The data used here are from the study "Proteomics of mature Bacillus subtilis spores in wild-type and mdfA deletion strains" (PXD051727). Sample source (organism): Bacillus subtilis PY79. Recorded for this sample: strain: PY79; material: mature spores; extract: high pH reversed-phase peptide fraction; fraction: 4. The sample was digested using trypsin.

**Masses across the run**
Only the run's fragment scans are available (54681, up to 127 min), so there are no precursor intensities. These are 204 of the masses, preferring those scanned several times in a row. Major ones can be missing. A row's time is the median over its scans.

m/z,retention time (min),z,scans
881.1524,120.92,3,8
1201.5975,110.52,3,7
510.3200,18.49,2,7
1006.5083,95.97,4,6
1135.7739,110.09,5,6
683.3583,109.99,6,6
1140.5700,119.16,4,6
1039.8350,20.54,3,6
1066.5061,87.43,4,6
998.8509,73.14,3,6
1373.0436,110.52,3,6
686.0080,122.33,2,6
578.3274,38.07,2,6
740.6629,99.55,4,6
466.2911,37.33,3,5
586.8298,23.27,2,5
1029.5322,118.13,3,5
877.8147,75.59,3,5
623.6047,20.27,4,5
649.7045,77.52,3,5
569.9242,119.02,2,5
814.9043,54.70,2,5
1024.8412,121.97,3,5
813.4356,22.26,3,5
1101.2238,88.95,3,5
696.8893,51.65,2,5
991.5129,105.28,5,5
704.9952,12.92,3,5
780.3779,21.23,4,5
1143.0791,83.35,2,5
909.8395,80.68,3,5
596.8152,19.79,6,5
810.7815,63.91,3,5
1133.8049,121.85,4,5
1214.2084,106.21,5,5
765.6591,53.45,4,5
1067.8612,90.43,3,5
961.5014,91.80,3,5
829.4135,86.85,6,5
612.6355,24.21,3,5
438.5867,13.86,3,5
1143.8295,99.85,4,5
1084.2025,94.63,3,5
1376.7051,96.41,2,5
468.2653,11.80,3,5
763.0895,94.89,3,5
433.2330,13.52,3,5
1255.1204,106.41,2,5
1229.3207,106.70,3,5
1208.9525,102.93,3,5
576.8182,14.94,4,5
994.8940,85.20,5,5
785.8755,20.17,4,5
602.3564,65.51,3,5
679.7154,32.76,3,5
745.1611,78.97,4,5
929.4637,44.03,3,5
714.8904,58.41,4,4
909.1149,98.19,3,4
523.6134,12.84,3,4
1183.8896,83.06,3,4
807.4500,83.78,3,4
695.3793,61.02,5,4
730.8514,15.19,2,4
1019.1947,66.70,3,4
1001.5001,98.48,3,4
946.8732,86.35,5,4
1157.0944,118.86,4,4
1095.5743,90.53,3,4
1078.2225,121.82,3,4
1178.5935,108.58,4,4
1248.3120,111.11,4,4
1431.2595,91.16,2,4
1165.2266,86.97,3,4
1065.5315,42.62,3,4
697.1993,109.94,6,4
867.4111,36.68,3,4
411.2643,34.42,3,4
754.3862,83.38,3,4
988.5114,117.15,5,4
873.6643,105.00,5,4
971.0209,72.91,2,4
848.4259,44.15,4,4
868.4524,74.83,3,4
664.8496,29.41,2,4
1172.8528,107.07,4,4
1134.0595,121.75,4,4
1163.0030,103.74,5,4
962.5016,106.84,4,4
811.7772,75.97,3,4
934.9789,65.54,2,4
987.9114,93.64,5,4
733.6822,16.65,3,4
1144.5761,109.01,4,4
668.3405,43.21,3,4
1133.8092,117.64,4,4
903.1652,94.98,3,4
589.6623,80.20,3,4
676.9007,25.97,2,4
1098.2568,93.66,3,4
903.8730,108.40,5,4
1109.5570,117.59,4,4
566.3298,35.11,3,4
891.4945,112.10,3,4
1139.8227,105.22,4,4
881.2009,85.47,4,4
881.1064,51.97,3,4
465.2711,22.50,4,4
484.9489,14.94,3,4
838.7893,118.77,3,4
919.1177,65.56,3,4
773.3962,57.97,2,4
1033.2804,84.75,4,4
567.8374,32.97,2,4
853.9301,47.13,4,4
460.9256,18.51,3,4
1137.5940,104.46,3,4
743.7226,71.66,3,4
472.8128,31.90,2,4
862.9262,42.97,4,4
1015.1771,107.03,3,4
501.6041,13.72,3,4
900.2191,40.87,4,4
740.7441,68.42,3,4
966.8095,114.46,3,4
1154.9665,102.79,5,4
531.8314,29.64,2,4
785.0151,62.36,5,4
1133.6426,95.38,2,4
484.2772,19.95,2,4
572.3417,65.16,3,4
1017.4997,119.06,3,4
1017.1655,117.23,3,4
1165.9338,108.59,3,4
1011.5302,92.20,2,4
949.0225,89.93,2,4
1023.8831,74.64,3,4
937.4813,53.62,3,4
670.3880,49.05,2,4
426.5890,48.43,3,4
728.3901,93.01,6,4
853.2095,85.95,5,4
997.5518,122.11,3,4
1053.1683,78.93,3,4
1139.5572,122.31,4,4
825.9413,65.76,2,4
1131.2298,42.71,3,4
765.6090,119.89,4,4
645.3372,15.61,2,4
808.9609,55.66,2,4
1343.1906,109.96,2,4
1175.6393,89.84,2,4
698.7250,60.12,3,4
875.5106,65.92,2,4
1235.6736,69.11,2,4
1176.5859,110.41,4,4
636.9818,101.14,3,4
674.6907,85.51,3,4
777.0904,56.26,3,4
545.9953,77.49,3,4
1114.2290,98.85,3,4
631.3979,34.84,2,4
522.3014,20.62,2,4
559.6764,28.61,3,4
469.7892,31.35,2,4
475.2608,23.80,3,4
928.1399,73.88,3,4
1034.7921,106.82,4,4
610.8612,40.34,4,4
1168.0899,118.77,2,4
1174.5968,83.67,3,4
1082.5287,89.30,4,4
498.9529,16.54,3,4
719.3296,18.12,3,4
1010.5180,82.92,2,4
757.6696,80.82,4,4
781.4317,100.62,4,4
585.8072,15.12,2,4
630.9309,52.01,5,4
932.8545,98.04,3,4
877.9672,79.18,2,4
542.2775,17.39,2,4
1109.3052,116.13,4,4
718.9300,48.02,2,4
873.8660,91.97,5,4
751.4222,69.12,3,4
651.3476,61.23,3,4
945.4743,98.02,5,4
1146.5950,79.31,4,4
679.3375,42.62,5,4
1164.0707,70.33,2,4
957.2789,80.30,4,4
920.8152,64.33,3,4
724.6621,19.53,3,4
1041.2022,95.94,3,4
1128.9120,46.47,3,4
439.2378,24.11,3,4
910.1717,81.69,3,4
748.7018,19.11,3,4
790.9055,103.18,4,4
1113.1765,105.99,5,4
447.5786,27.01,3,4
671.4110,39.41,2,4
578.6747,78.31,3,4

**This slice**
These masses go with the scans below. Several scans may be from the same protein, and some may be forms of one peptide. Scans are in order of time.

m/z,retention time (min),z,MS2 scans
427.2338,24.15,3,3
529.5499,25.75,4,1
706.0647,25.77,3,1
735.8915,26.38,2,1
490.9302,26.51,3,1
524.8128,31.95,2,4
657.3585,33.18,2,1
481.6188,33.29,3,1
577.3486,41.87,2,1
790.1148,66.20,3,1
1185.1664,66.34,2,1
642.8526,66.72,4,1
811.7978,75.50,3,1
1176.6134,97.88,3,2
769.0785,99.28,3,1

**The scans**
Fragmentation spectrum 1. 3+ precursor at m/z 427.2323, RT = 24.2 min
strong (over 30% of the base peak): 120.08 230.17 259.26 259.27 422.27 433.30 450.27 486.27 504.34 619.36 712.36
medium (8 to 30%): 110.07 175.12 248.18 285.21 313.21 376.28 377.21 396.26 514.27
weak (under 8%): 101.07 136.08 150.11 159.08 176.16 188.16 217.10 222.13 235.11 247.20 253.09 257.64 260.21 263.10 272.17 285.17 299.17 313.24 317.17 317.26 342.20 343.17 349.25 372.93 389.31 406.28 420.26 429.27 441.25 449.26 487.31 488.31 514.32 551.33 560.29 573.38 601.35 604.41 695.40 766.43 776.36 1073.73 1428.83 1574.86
Matched peaks:
| m/z | ion |
|---|---|
| 110.07 | Imm-H |
| 120.08 | Imm-F |
| 230.17 | intact tag |
| 257.64 | b2²⁺ |
| 376.28 | y1 |
| 377.21 | b1 |
| 433.30 | y2 |
| 450.27 | b2-CH4SO |
| 486.27 | a2 |
| 487.31 | y3-NH3 |
| 504.34 | y3 |
| 514.27 | b2 |
| 601.35 | y4-H2O |
| 619.36 | y4 |
| 712.36 | b4-CH4SO |
| 766.43 | y5 |
| 776.36 | b4 |
Rank 1: [TMT6plex]-M[Oxidation]HFDAGK[TMT6plex] (confidence 99%)
Source protein: Putative oligopeptide transport ATP-binding protein YkfD (ykfD, C0SP98)

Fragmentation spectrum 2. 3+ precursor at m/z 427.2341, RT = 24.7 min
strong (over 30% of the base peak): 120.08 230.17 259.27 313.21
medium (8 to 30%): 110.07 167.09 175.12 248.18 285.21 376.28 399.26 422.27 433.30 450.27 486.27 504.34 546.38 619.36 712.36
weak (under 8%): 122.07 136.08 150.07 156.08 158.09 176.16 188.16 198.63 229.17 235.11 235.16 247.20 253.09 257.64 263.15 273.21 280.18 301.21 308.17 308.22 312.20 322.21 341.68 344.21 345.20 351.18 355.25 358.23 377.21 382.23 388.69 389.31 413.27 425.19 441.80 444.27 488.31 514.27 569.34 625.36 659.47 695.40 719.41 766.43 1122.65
The same precursor as scan 1. Shared peaks include scan 1's b1, b2, b2²⁺, y1, y2, y3, y4 and y5.
Matched peaks:
| m/z | ion |
|---|---|
| 110.07 | Imm-H |
| 120.08 | Imm-F |
| 230.17 | intact tag |
| 257.64 | b2²⁺ |
| 376.28 | y1 |
| 377.21 | b1 |
| 388.69 | b4²⁺ |
| 433.30 | y2 |
| 450.27 | b2-CH4SO |
| 486.27 | a2 |
| 504.34 | y3 |
| 514.27 | b2 |
| 619.36 | y4 |
| 712.36 | b4-CH4SO |
| 766.43 | y5 |
Rank 1: [TMT6plex]-M[Oxidation]HFDAGK[TMT6plex] (confidence 99%)
Source protein: Putative oligopeptide transport ATP-binding protein YkfD (ykfD, C0SP98)

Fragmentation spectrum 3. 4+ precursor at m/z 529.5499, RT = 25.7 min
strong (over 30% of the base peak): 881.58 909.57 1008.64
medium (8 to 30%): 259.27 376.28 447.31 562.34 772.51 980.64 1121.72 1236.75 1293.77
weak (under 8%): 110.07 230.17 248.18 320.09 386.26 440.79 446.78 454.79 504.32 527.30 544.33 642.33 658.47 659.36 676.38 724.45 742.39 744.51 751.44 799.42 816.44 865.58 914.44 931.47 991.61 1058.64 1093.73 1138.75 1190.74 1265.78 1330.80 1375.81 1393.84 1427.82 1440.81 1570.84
Matched peaks:
| m/z | ion |
|---|---|
| 110.07 | Imm-H |
| 230.17 | intact tag |
| 376.28 | y1 |
| 446.78 | b4-NH3²⁺ |
| 447.31 | y2 |
| 544.33 | y3-H2O |
| 562.34 | y3 |
| 658.47 | b2 |
| 659.36 | y4-NH3 |
| 676.38 | y4 |
| 744.51 | a3 |
| 772.51 | b3 |
| 816.44 | y6-CH4SO |
| 881.58 | a4 |
| 909.57 | b4 |
| 980.64 | a5 |
| 991.61 | b5-NH3 |
| 1008.64 | b5 |
| 1093.73 | a6 |
| 1121.72 | b6 |
Rank 1: [TMT6plex]-K[TMT6plex]ANHVINGM[Oxidation]NDAK[TMT6plex] (confidence 90%)
Source protein: Small, acid-soluble spore protein O (sspO, P71031)

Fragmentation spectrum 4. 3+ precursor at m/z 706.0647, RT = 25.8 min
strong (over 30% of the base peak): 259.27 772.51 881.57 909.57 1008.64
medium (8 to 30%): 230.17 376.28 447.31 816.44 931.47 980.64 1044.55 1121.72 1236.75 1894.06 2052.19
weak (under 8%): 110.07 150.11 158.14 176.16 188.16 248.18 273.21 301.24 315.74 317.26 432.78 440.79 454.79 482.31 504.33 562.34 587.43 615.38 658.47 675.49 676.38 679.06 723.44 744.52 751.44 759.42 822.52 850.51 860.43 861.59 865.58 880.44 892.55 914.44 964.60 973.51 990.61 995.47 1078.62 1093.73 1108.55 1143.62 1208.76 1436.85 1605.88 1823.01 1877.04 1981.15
Compared with scan 3, the neutral mass is about 1.00 Da heavier. The peaks in common include scan 3's b3, b4, b5, b6, y1, y2, y3 and y4.
Matched peaks:
| m/z | ion |
|---|---|
| 110.07 | Imm-H |
| 230.17 | intact tag |
| 376.28 | y1 |
| 447.31 | y2 |
| 562.34 | y3 |
| 587.43 | b1 |
| 658.47 | b2 |
| 676.38 | y4 |
| 744.52 | a3 |
| 759.42 | y5-CH4SO |
| 772.51 | b3 |
| 816.44 | y6-CH4SO |
| 880.44 | y6 |
| 881.57 | a4 |
| 892.55 | b4-NH3 |
| 909.57 | b4 |
| 931.47 | y7-CH4SO |
| 980.64 | a5 |
| 995.47 | y7 |
| 1008.64 | b5 |
| 1044.55 | y8-CH4SO |
| 1093.73 | a6 |
| 1108.55 | y8 |
| 1121.72 | b6 |
| 1143.62 | y9-CH4SO |
| 1208.76 | a7 |
| 1236.75 | b7 |
| 1605.88 | b11-CH4SO |
Rank 1: [TMT6plex]-K[TMT6plex]ANHVIN[Deamidated]GM[Oxidation]NDAK[TMT6plex] (confidence 99%)
Source protein: Small, acid-soluble spore protein O (sspO, P71031)

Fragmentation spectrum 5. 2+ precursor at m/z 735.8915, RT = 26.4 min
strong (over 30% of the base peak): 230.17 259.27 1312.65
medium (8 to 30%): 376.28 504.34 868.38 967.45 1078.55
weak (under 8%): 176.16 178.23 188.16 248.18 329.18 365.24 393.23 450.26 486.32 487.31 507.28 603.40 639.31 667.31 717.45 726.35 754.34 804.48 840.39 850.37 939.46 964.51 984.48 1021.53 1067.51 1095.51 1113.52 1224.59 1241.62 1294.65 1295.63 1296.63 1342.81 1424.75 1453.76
Matched peaks:
| m/z | ion |
|---|---|
| 230.17 | intact tag |
| 365.24 | a1 |
| 376.28 | y1 |
| 393.23 | b1 |
| 450.26 | b2 |
| 486.32 | y2-H2O |
| 487.31 | y2-NH3 |
| 504.34 | y2 |
| 507.28 | b3 |
| 603.40 | y3 |
| 639.31 | a4 |
| 667.31 | b4 |
| 717.45 | y4 |
| 726.35 | a5 |
| 754.34 | b5 |
| 804.48 | y5 |
| 840.39 | a6 |
| 850.37 | b6-H2O |
| 868.38 | b6 |
| 939.46 | a7 |
| 964.51 | y6 |
| 967.45 | b7 |
| 1021.53 | y7 |
| 1067.51 | a8 |
| 1078.55 | y8 |
| 1095.51 | b8 |
Rank 1: [TMT6plex]-YGGC[Carbamidomethyl]SNVQK[TMT6plex] (confidence 99%)
Source protein: Pyruvate dehydrogenase inhibitor (pdhI, Q45063)

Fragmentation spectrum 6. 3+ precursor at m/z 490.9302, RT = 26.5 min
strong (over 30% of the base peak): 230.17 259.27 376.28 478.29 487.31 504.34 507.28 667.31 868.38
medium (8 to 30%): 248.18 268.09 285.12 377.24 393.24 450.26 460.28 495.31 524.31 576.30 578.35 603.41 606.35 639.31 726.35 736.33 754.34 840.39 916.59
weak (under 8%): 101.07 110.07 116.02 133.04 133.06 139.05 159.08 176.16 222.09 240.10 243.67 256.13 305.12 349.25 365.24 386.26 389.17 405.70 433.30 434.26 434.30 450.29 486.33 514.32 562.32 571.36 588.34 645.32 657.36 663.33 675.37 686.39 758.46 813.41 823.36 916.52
The same neutral mass as scan 5, at another charge and at about the same time. The peaks in common include that scan's b2, b3, b4, b5, b6, y1, y2 and y3.
Matched peaks:
| m/z | ion |
|---|---|
| 101.07 | Imm-Q |
| 133.04 | Imm-C(cam) |
| 230.17 | intact tag |
| 365.24 | a1 |
| 376.28 | y1 |
| 393.24 | b1 |
| 450.26 | b2 |
| 486.33 | y2-H2O |
| 487.31 | y2-NH3 |
| 504.34 | y2 |
| 507.28 | b3 |
| 603.41 | y3 |
| 639.31 | a4 |
| 667.31 | b4 |
| 726.35 | a5 |
| 736.33 | b5-H2O |
| 754.34 | b5 |
| 840.39 | a6 |
| 868.38 | b6 |
Rank 1: [TMT6plex]-YGGC[Carbamidomethyl]SNVQK[TMT6plex] (confidence 99%)
Source protein: Pyruvate dehydrogenase inhibitor (pdhI, Q45063)

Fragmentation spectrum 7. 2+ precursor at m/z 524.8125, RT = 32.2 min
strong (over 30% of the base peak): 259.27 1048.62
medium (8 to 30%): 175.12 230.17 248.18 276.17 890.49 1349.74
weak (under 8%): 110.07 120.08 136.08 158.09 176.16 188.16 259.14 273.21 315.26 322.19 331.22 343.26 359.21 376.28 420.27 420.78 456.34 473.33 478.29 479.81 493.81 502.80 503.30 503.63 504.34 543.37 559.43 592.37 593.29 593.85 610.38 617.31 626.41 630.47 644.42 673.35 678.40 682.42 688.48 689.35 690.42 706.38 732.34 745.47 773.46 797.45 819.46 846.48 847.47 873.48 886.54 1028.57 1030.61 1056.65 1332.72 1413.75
Matched peaks:
| m/z | ion |
|---|---|
| 158.09 | y1-NH3 |
| 175.12 | y1 |
| 230.17 | intact tag |
| 259.14 | y2-NH3 |
| 276.17 | y2 |
| 315.26 | a1 |
| 343.26 | b1 |
| 456.34 | b2 |
| 543.37 | b3 |
| 593.29 | y5 |
| 626.41 | b4-H2O |
| 644.42 | b4 |
| 689.35 | y6-NH3 |
| 706.38 | y6 |
| 745.47 | a5 |
| 773.46 | b5 |
| 1048.62 | prec |
Rank 1: [TMT6plex]-LISTETR (confidence 99%)
Source protein: Tryptophan synthase alpha chain (trpA, A3F3G4)

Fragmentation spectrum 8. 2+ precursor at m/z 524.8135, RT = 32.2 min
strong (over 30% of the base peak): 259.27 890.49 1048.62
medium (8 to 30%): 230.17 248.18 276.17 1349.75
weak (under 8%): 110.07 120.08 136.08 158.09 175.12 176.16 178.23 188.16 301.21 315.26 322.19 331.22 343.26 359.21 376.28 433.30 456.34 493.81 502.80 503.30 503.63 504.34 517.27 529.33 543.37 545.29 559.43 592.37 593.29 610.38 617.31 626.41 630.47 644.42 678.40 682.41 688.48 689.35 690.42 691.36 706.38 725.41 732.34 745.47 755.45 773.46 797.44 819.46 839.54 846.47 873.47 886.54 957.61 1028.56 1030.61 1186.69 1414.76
The same precursor as scan 7 and at about the same time. Recurring here: scan 7's b2, b3, b4, b5, y1, y2, y5 and y6.
Matched peaks:
| m/z | ion |
|---|---|
| 158.09 | y1-NH3 |
| 175.12 | y1 |
| 230.17 | intact tag |
| 276.17 | y2 |
| 315.26 | a1 |
| 343.26 | b1 |
| 456.34 | b2 |
| 543.37 | b3 |
| 593.29 | y5 |
| 626.41 | b4-H2O |
| 644.42 | b4 |
| 689.35 | y6-NH3 |
| 706.38 | y6 |
| 745.47 | a5 |
| 755.45 | b5-H2O |
| 773.46 | b5 |
| 1048.62 | prec |
Rank 1: [TMT6plex]-LISTETR (confidence 90%)
Source protein: Tryptophan synthase alpha chain (trpA, A3F3G4)

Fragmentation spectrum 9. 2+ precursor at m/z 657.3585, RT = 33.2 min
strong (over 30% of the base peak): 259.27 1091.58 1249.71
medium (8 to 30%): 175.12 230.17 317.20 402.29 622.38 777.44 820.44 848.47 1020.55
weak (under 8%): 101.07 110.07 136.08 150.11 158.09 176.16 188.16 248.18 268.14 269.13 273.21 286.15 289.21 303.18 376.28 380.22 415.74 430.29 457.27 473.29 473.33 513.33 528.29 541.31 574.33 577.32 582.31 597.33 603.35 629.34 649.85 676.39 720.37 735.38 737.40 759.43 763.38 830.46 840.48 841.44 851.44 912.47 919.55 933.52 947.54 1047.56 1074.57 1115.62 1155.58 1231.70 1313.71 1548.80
Matched peaks:
| m/z | ion |
|---|---|
| 101.07 | Imm-Q |
| 136.08 | Imm-Y |
| 158.09 | y1-NH3 |
| 175.12 | y1 |
| 230.17 | intact tag |
| 286.15 | y2-NH3 |
| 289.21 | a1 |
| 303.18 | y2 |
| 317.20 | b1 |
| 402.29 | a2 |
| 430.29 | b2 |
| 473.29 | y4 |
| 513.33 | b3-CH4SO |
| 574.33 | y5 |
| 577.32 | b3 |
| 676.39 | b4-CH4SO |
| 720.37 | y6-NH3 |
| 737.40 | y6 |
| 777.44 | b5-CH4SO |
| 820.44 | y7-CH4SO |
| 841.44 | b5 |
| 848.47 | b6-CH4SO |
| 912.47 | b6 |
| 933.52 | y8-CH4SO |
| 947.54 | b7-CH4SO |
| 1313.71 | prec |
Rank 1: [TMT6plex]-SIM[Oxidation]YTAVQR (confidence 99%)
Source protein: Uncharacterized protein YisN (yisN, O06727)

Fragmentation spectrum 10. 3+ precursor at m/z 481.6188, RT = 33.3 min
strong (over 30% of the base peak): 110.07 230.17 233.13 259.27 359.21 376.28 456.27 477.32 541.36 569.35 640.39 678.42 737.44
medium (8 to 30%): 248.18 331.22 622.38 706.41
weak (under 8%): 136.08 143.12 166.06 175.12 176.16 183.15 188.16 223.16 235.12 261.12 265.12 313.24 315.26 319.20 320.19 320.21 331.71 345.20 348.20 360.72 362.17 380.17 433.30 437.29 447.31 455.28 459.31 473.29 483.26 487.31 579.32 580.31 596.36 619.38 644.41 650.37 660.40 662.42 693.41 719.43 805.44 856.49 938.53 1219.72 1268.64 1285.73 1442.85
Matched peaks:
| m/z | ion |
|---|---|
| 110.07 | Imm-H |
| 136.08 | Imm-Y |
| 230.17 | intact tag |
| 233.13 | PY-CO internal |
| 235.12 | HP internal |
| 261.12 | PY internal |
| 265.12 | YT internal |
| 331.22 | a1 |
| 348.20 | PLH internal |
| 359.21 | b1 |
| 362.17 | PYT internal |
| 376.28 | y1 |
| 456.27 | b2 |
| 459.31 | y2-H2O |
| 477.32 | y2 |
| 541.36 | a3 |
| 569.35 | b3 |
| 622.38 | y3-H2O |
| 640.39 | y3 |
| 678.42 | a4 |
| 706.41 | b4 |
| 719.43 | y4-H2O |
| 737.44 | y4 |
| 856.49 | y5-H2O |
| 1442.85 | prec |
Rank 1: [TMT6plex]-EPLHPYTK[TMT6plex] (confidence 99%)
Source protein: Putative oligopeptide transport ATP-binding protein YkfD (ykfD, C0SP98)

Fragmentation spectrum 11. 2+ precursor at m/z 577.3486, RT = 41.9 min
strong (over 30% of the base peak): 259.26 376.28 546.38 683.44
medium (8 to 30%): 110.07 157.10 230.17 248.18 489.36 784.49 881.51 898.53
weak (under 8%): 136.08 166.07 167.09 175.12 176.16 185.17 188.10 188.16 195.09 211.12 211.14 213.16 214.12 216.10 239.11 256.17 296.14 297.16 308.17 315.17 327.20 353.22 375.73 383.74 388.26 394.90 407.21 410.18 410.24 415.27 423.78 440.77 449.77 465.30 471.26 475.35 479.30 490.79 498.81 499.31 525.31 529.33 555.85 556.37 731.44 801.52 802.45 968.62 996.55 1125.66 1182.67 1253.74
Matched peaks: none
Rank 1: unassigned

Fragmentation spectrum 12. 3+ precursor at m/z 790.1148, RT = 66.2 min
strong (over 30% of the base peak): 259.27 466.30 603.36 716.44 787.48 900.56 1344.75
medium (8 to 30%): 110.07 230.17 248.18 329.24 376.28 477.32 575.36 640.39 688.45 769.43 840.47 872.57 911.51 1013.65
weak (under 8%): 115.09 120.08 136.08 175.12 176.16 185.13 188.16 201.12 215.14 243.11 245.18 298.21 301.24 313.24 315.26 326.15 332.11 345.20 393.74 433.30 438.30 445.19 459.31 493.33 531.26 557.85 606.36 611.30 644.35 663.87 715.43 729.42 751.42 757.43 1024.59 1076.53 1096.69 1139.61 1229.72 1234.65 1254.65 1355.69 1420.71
Matched peaks:
| m/z | ion |
|---|---|
| 110.07 | Imm-H |
| 136.08 | Imm-Y |
| 185.13 | IA internal |
| 215.14 | LT internal |
| 230.17 | intact tag |
| 298.21 | IAL internal |
| 301.24 | a1 |
| 329.24 | b1 |
| 332.11 | TDD internal |
| 376.28 | y1 |
| 438.30 | a2 |
| 445.19 | LTDD internal |
| 459.31 | y2-H2O |
| 466.30 | b2 |
| 477.32 | y2 |
| 557.85 | b8²⁺ |
| 575.36 | a3 |
| 603.36 | b3 |
| 606.36 | b9-H2O²⁺ |
| 640.39 | y3 |
| 663.87 | b10-H2O²⁺ |
| 688.45 | a4 |
| 716.44 | b4 |
| 729.42 | b11²⁺ |
| 751.42 | y4-H2O |
| 769.43 | y4 |
| 787.48 | b5 |
| 840.47 | y5 |
| 872.57 | a6 |
| 900.56 | b6 |
| 911.51 | y6 |
| 1013.65 | b7 |
| 1024.59 | y7 |
| 1096.69 | b8-H2O |
| 1139.61 | y8 |
| 1229.72 | b9 |
| 1254.65 | y9 |
| 1344.75 | b10 |
| 1355.69 | y10 |
Rank 1: [TMT6plex]-VHHIALLTDDIAAEYTK[TMT6plex] (confidence 99%)
Source protein: Uncharacterized protein YwbC (ywbC, P39586)

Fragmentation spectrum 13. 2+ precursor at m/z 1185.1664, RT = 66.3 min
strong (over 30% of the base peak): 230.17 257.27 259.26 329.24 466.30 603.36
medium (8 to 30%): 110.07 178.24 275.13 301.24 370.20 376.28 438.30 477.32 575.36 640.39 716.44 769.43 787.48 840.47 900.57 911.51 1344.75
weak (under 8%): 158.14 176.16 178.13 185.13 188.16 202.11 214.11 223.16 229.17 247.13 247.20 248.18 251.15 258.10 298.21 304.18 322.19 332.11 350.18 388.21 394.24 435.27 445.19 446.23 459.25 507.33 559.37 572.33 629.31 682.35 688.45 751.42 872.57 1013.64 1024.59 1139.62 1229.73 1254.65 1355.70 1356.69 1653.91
Matched peaks:
| m/z | ion |
|---|---|
| 110.07 | Imm-H |
| 185.13 | IA internal |
| 223.16 | HI-CO internal |
| 230.17 | intact tag |
| 247.13 | HH-CO internal |
| 251.15 | HI internal |
| 275.13 | HH internal |
| 298.21 | IAL internal |
| 301.24 | a1 |
| 322.19 | HIA internal |
| 329.24 | b1 |
| 332.11 | TDD internal |
| 376.28 | y1 |
| 388.21 | HHI internal |
| 435.27 | HIAL internal |
| 438.30 | a2 |
| 445.19 | LTDD internal |
| 459.25 | HHIA internal |
| 466.30 | b2 |
| 477.32 | y2 |
| 575.36 | a3 |
| 603.36 | b3 |
| 640.39 | y3 |
| 688.45 | a4 |
| 716.44 | b4 |
| 751.42 | y4-H2O |
| 769.43 | y4 |
| 787.48 | b5 |
| 840.47 | y5 |
| 872.57 | a6 |
| 900.57 | b6 |
| 911.51 | y6 |
| 1013.64 | b7 |
| 1024.59 | y7 |
| 1139.62 | y8 |
| 1229.73 | b9 |
| 1254.65 | y9 |
| 1344.75 | b10 |
| 1355.70 | y10 |
Rank 1: [TMT6plex]-VHHIALLTDDIAAEYTK[TMT6plex] via the M+1 peak (confidence 99%)
Source protein: Uncharacterized protein YwbC (ywbC, P39586)

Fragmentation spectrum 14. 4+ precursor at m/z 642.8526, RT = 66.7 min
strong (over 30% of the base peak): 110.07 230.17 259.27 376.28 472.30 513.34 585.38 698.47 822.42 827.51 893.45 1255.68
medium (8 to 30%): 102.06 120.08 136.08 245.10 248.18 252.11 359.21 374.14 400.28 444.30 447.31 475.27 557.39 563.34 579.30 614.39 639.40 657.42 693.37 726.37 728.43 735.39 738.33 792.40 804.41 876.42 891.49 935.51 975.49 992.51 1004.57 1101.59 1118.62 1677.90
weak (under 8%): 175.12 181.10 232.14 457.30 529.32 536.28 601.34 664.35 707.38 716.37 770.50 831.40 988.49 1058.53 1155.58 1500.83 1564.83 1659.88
Matched peaks:
| m/z | ion |
|---|---|
| 102.06 | Imm-E |
| 110.07 | Imm-H |
| 136.08 | Imm-Y |
| 230.17 | intact tag |
| 245.10 | PM[Oxidation] internal |
| 252.11 | HN internal |
| 359.21 | b1 |
| 374.14 | EPM[Oxidation] internal |
| 376.28 | y1 |
| 444.30 | a2 |
| 472.30 | b2 |
| 513.34 | y2 |
| 557.39 | a3 |
| 585.38 | b3 |
| 614.39 | y3 |
| 698.47 | b4 |
| 728.43 | y4 |
| 738.33 | PM[Oxidation]EIHN internal |
| 827.51 | b5 |
| 891.49 | y5 |
| 992.51 | y14²⁺ |
| 1004.57 | y6 |
| 1101.59 | y7-NH3 |
| 1118.62 | y7 |
| 1255.68 | y8 |
| 1500.83 | b11-CH4SO |
| 1564.83 | b11 |
| 1677.90 | b12 |
Rank 1: [TMT6plex]-EIILEPM[Oxidation]EIHNLYNTHK[TMT6plex] (confidence 99%)
Source protein: Putative oligopeptide transport ATP-binding protein YkfD (ykfD, C0SP98)
Probably mixed in: [TMT6plex]-INVTIPAGVDDGQQLR, charge 3, m/z 642.36; its peaks: y1 175.12, b2 457.30, y5 601.34, b4 657.42, y6 716.37, b5 770.50, y7 831.40, y10 1058.53, y11 1155.58

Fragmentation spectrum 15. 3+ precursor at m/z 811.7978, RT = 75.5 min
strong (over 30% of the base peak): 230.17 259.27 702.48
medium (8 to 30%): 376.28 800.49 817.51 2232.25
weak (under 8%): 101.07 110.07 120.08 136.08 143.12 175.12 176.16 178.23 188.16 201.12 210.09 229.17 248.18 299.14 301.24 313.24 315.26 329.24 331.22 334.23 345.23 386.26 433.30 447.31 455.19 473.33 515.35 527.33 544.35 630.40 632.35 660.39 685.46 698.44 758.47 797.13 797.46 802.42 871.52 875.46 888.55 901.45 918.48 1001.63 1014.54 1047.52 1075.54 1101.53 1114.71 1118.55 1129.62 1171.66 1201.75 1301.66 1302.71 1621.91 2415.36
Matched peaks: none
Rank 1: no reliable match

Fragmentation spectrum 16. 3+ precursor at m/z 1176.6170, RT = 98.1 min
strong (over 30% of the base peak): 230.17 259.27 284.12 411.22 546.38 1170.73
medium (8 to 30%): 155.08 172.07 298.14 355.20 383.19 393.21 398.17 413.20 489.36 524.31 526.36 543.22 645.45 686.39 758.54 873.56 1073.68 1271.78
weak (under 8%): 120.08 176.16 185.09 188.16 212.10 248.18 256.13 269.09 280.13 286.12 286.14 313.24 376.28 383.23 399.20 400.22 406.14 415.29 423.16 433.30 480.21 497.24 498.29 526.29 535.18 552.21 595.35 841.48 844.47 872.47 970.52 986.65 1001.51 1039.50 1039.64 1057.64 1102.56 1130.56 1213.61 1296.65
Matched peaks:
| m/z | ion |
|---|---|
| 120.08 | Imm-F |
| 230.17 | intact tag |
| 376.28 | y1 |
| 489.36 | y2 |
| 498.29 | y6²⁺ |
| 844.47 | b12²⁺ |
| 1130.56 | b9 |
Rank 1: [Acetyl]-M[Oxidation]FVSPM[Oxidation]LLHSIK[TMT6plex]EPFNDENYITELK[TMT6plex] (confidence 35%) or [TMT6plex]-M[Oxidation]K[TMT6plex]DEFISQLC[Carbamidomethyl]QDC[Carbamidomethyl]HFERLLNLK[TMT6plex] (confidence 20%) or something unlisted (confidence 45%)
Source protein: SPbeta prophage-derived DNA ligase-like protein LigB (ligB, O31917), if the peptide is right

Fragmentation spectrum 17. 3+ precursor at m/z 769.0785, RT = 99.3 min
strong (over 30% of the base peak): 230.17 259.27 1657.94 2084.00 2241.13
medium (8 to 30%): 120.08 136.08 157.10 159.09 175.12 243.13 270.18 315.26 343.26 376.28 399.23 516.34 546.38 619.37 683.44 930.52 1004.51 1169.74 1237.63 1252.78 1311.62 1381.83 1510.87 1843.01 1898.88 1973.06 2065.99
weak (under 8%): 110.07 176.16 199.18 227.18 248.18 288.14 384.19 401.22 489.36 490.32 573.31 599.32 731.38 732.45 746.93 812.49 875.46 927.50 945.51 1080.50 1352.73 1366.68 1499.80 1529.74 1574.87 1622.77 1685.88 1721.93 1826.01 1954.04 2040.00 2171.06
Matched peaks: none
Rank 1: unidentified

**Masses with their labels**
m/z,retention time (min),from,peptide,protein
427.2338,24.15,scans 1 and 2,[TMT6plex]-M[Oxidation]HFDAGK[TMT6plex],ykfD
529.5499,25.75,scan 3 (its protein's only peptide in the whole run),[TMT6plex]-K[TMT6plex]ANHVINGM[Oxidation]NDAK[TMT6plex],sspO (rests on one peptide)
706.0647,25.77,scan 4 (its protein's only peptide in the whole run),[TMT6plex]-K[TMT6plex]ANHVIN[Deamidated]GM[Oxidation]NDAK[TMT6plex],sspO (rests on one peptide)
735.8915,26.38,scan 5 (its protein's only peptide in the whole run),[TMT6plex]-YGGC[Carbamidomethyl]SNVQK[TMT6plex],pdhI (rests on one peptide)
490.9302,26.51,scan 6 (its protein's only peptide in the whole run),[TMT6plex]-YGGC[Carbamidomethyl]SNVQK[TMT6plex],pdhI (rests on one peptide)
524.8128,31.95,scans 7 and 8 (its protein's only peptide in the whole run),[TMT6plex]-LISTETR,trpA (rests on one peptide)
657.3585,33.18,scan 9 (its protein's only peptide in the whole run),[TMT6plex]-SIM[Oxidation]YTAVQR,yisN (rests on one peptide)
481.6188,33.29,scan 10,[TMT6plex]-EPLHPYTK[TMT6plex],ykfD
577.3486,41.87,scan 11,unassigned,-
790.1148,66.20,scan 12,[TMT6plex]-VHHIALLTDDIAAEYTK[TMT6plex],ywbC
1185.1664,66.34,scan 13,[TMT6plex]-VHHIALLTDDIAAEYTK[TMT6plex] via the M+1 peak,ywbC
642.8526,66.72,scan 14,[TMT6plex]-EIILEPM[Oxidation]EIHNLYNTHK[TMT6plex],ykfD
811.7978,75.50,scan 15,unassigned,-
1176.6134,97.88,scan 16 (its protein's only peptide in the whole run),[Acetyl]-M[Oxidation]FVSPM[Oxidation]LLHSIK[TMT6plex]EPFNDENYITELK[TMT6plex] (only a guess),"ligB, if the peptide is right (rests on one peptide)"
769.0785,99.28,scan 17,unassigned,-

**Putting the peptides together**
- Scans 1, 2, 10 and 14: 3 peptides of Putative oligopeptide transport ATP-binding protein YkfD (ykfD, C0SP98). These scans cover residues 14-20, 109-125 and 242-249 of its 329 residues.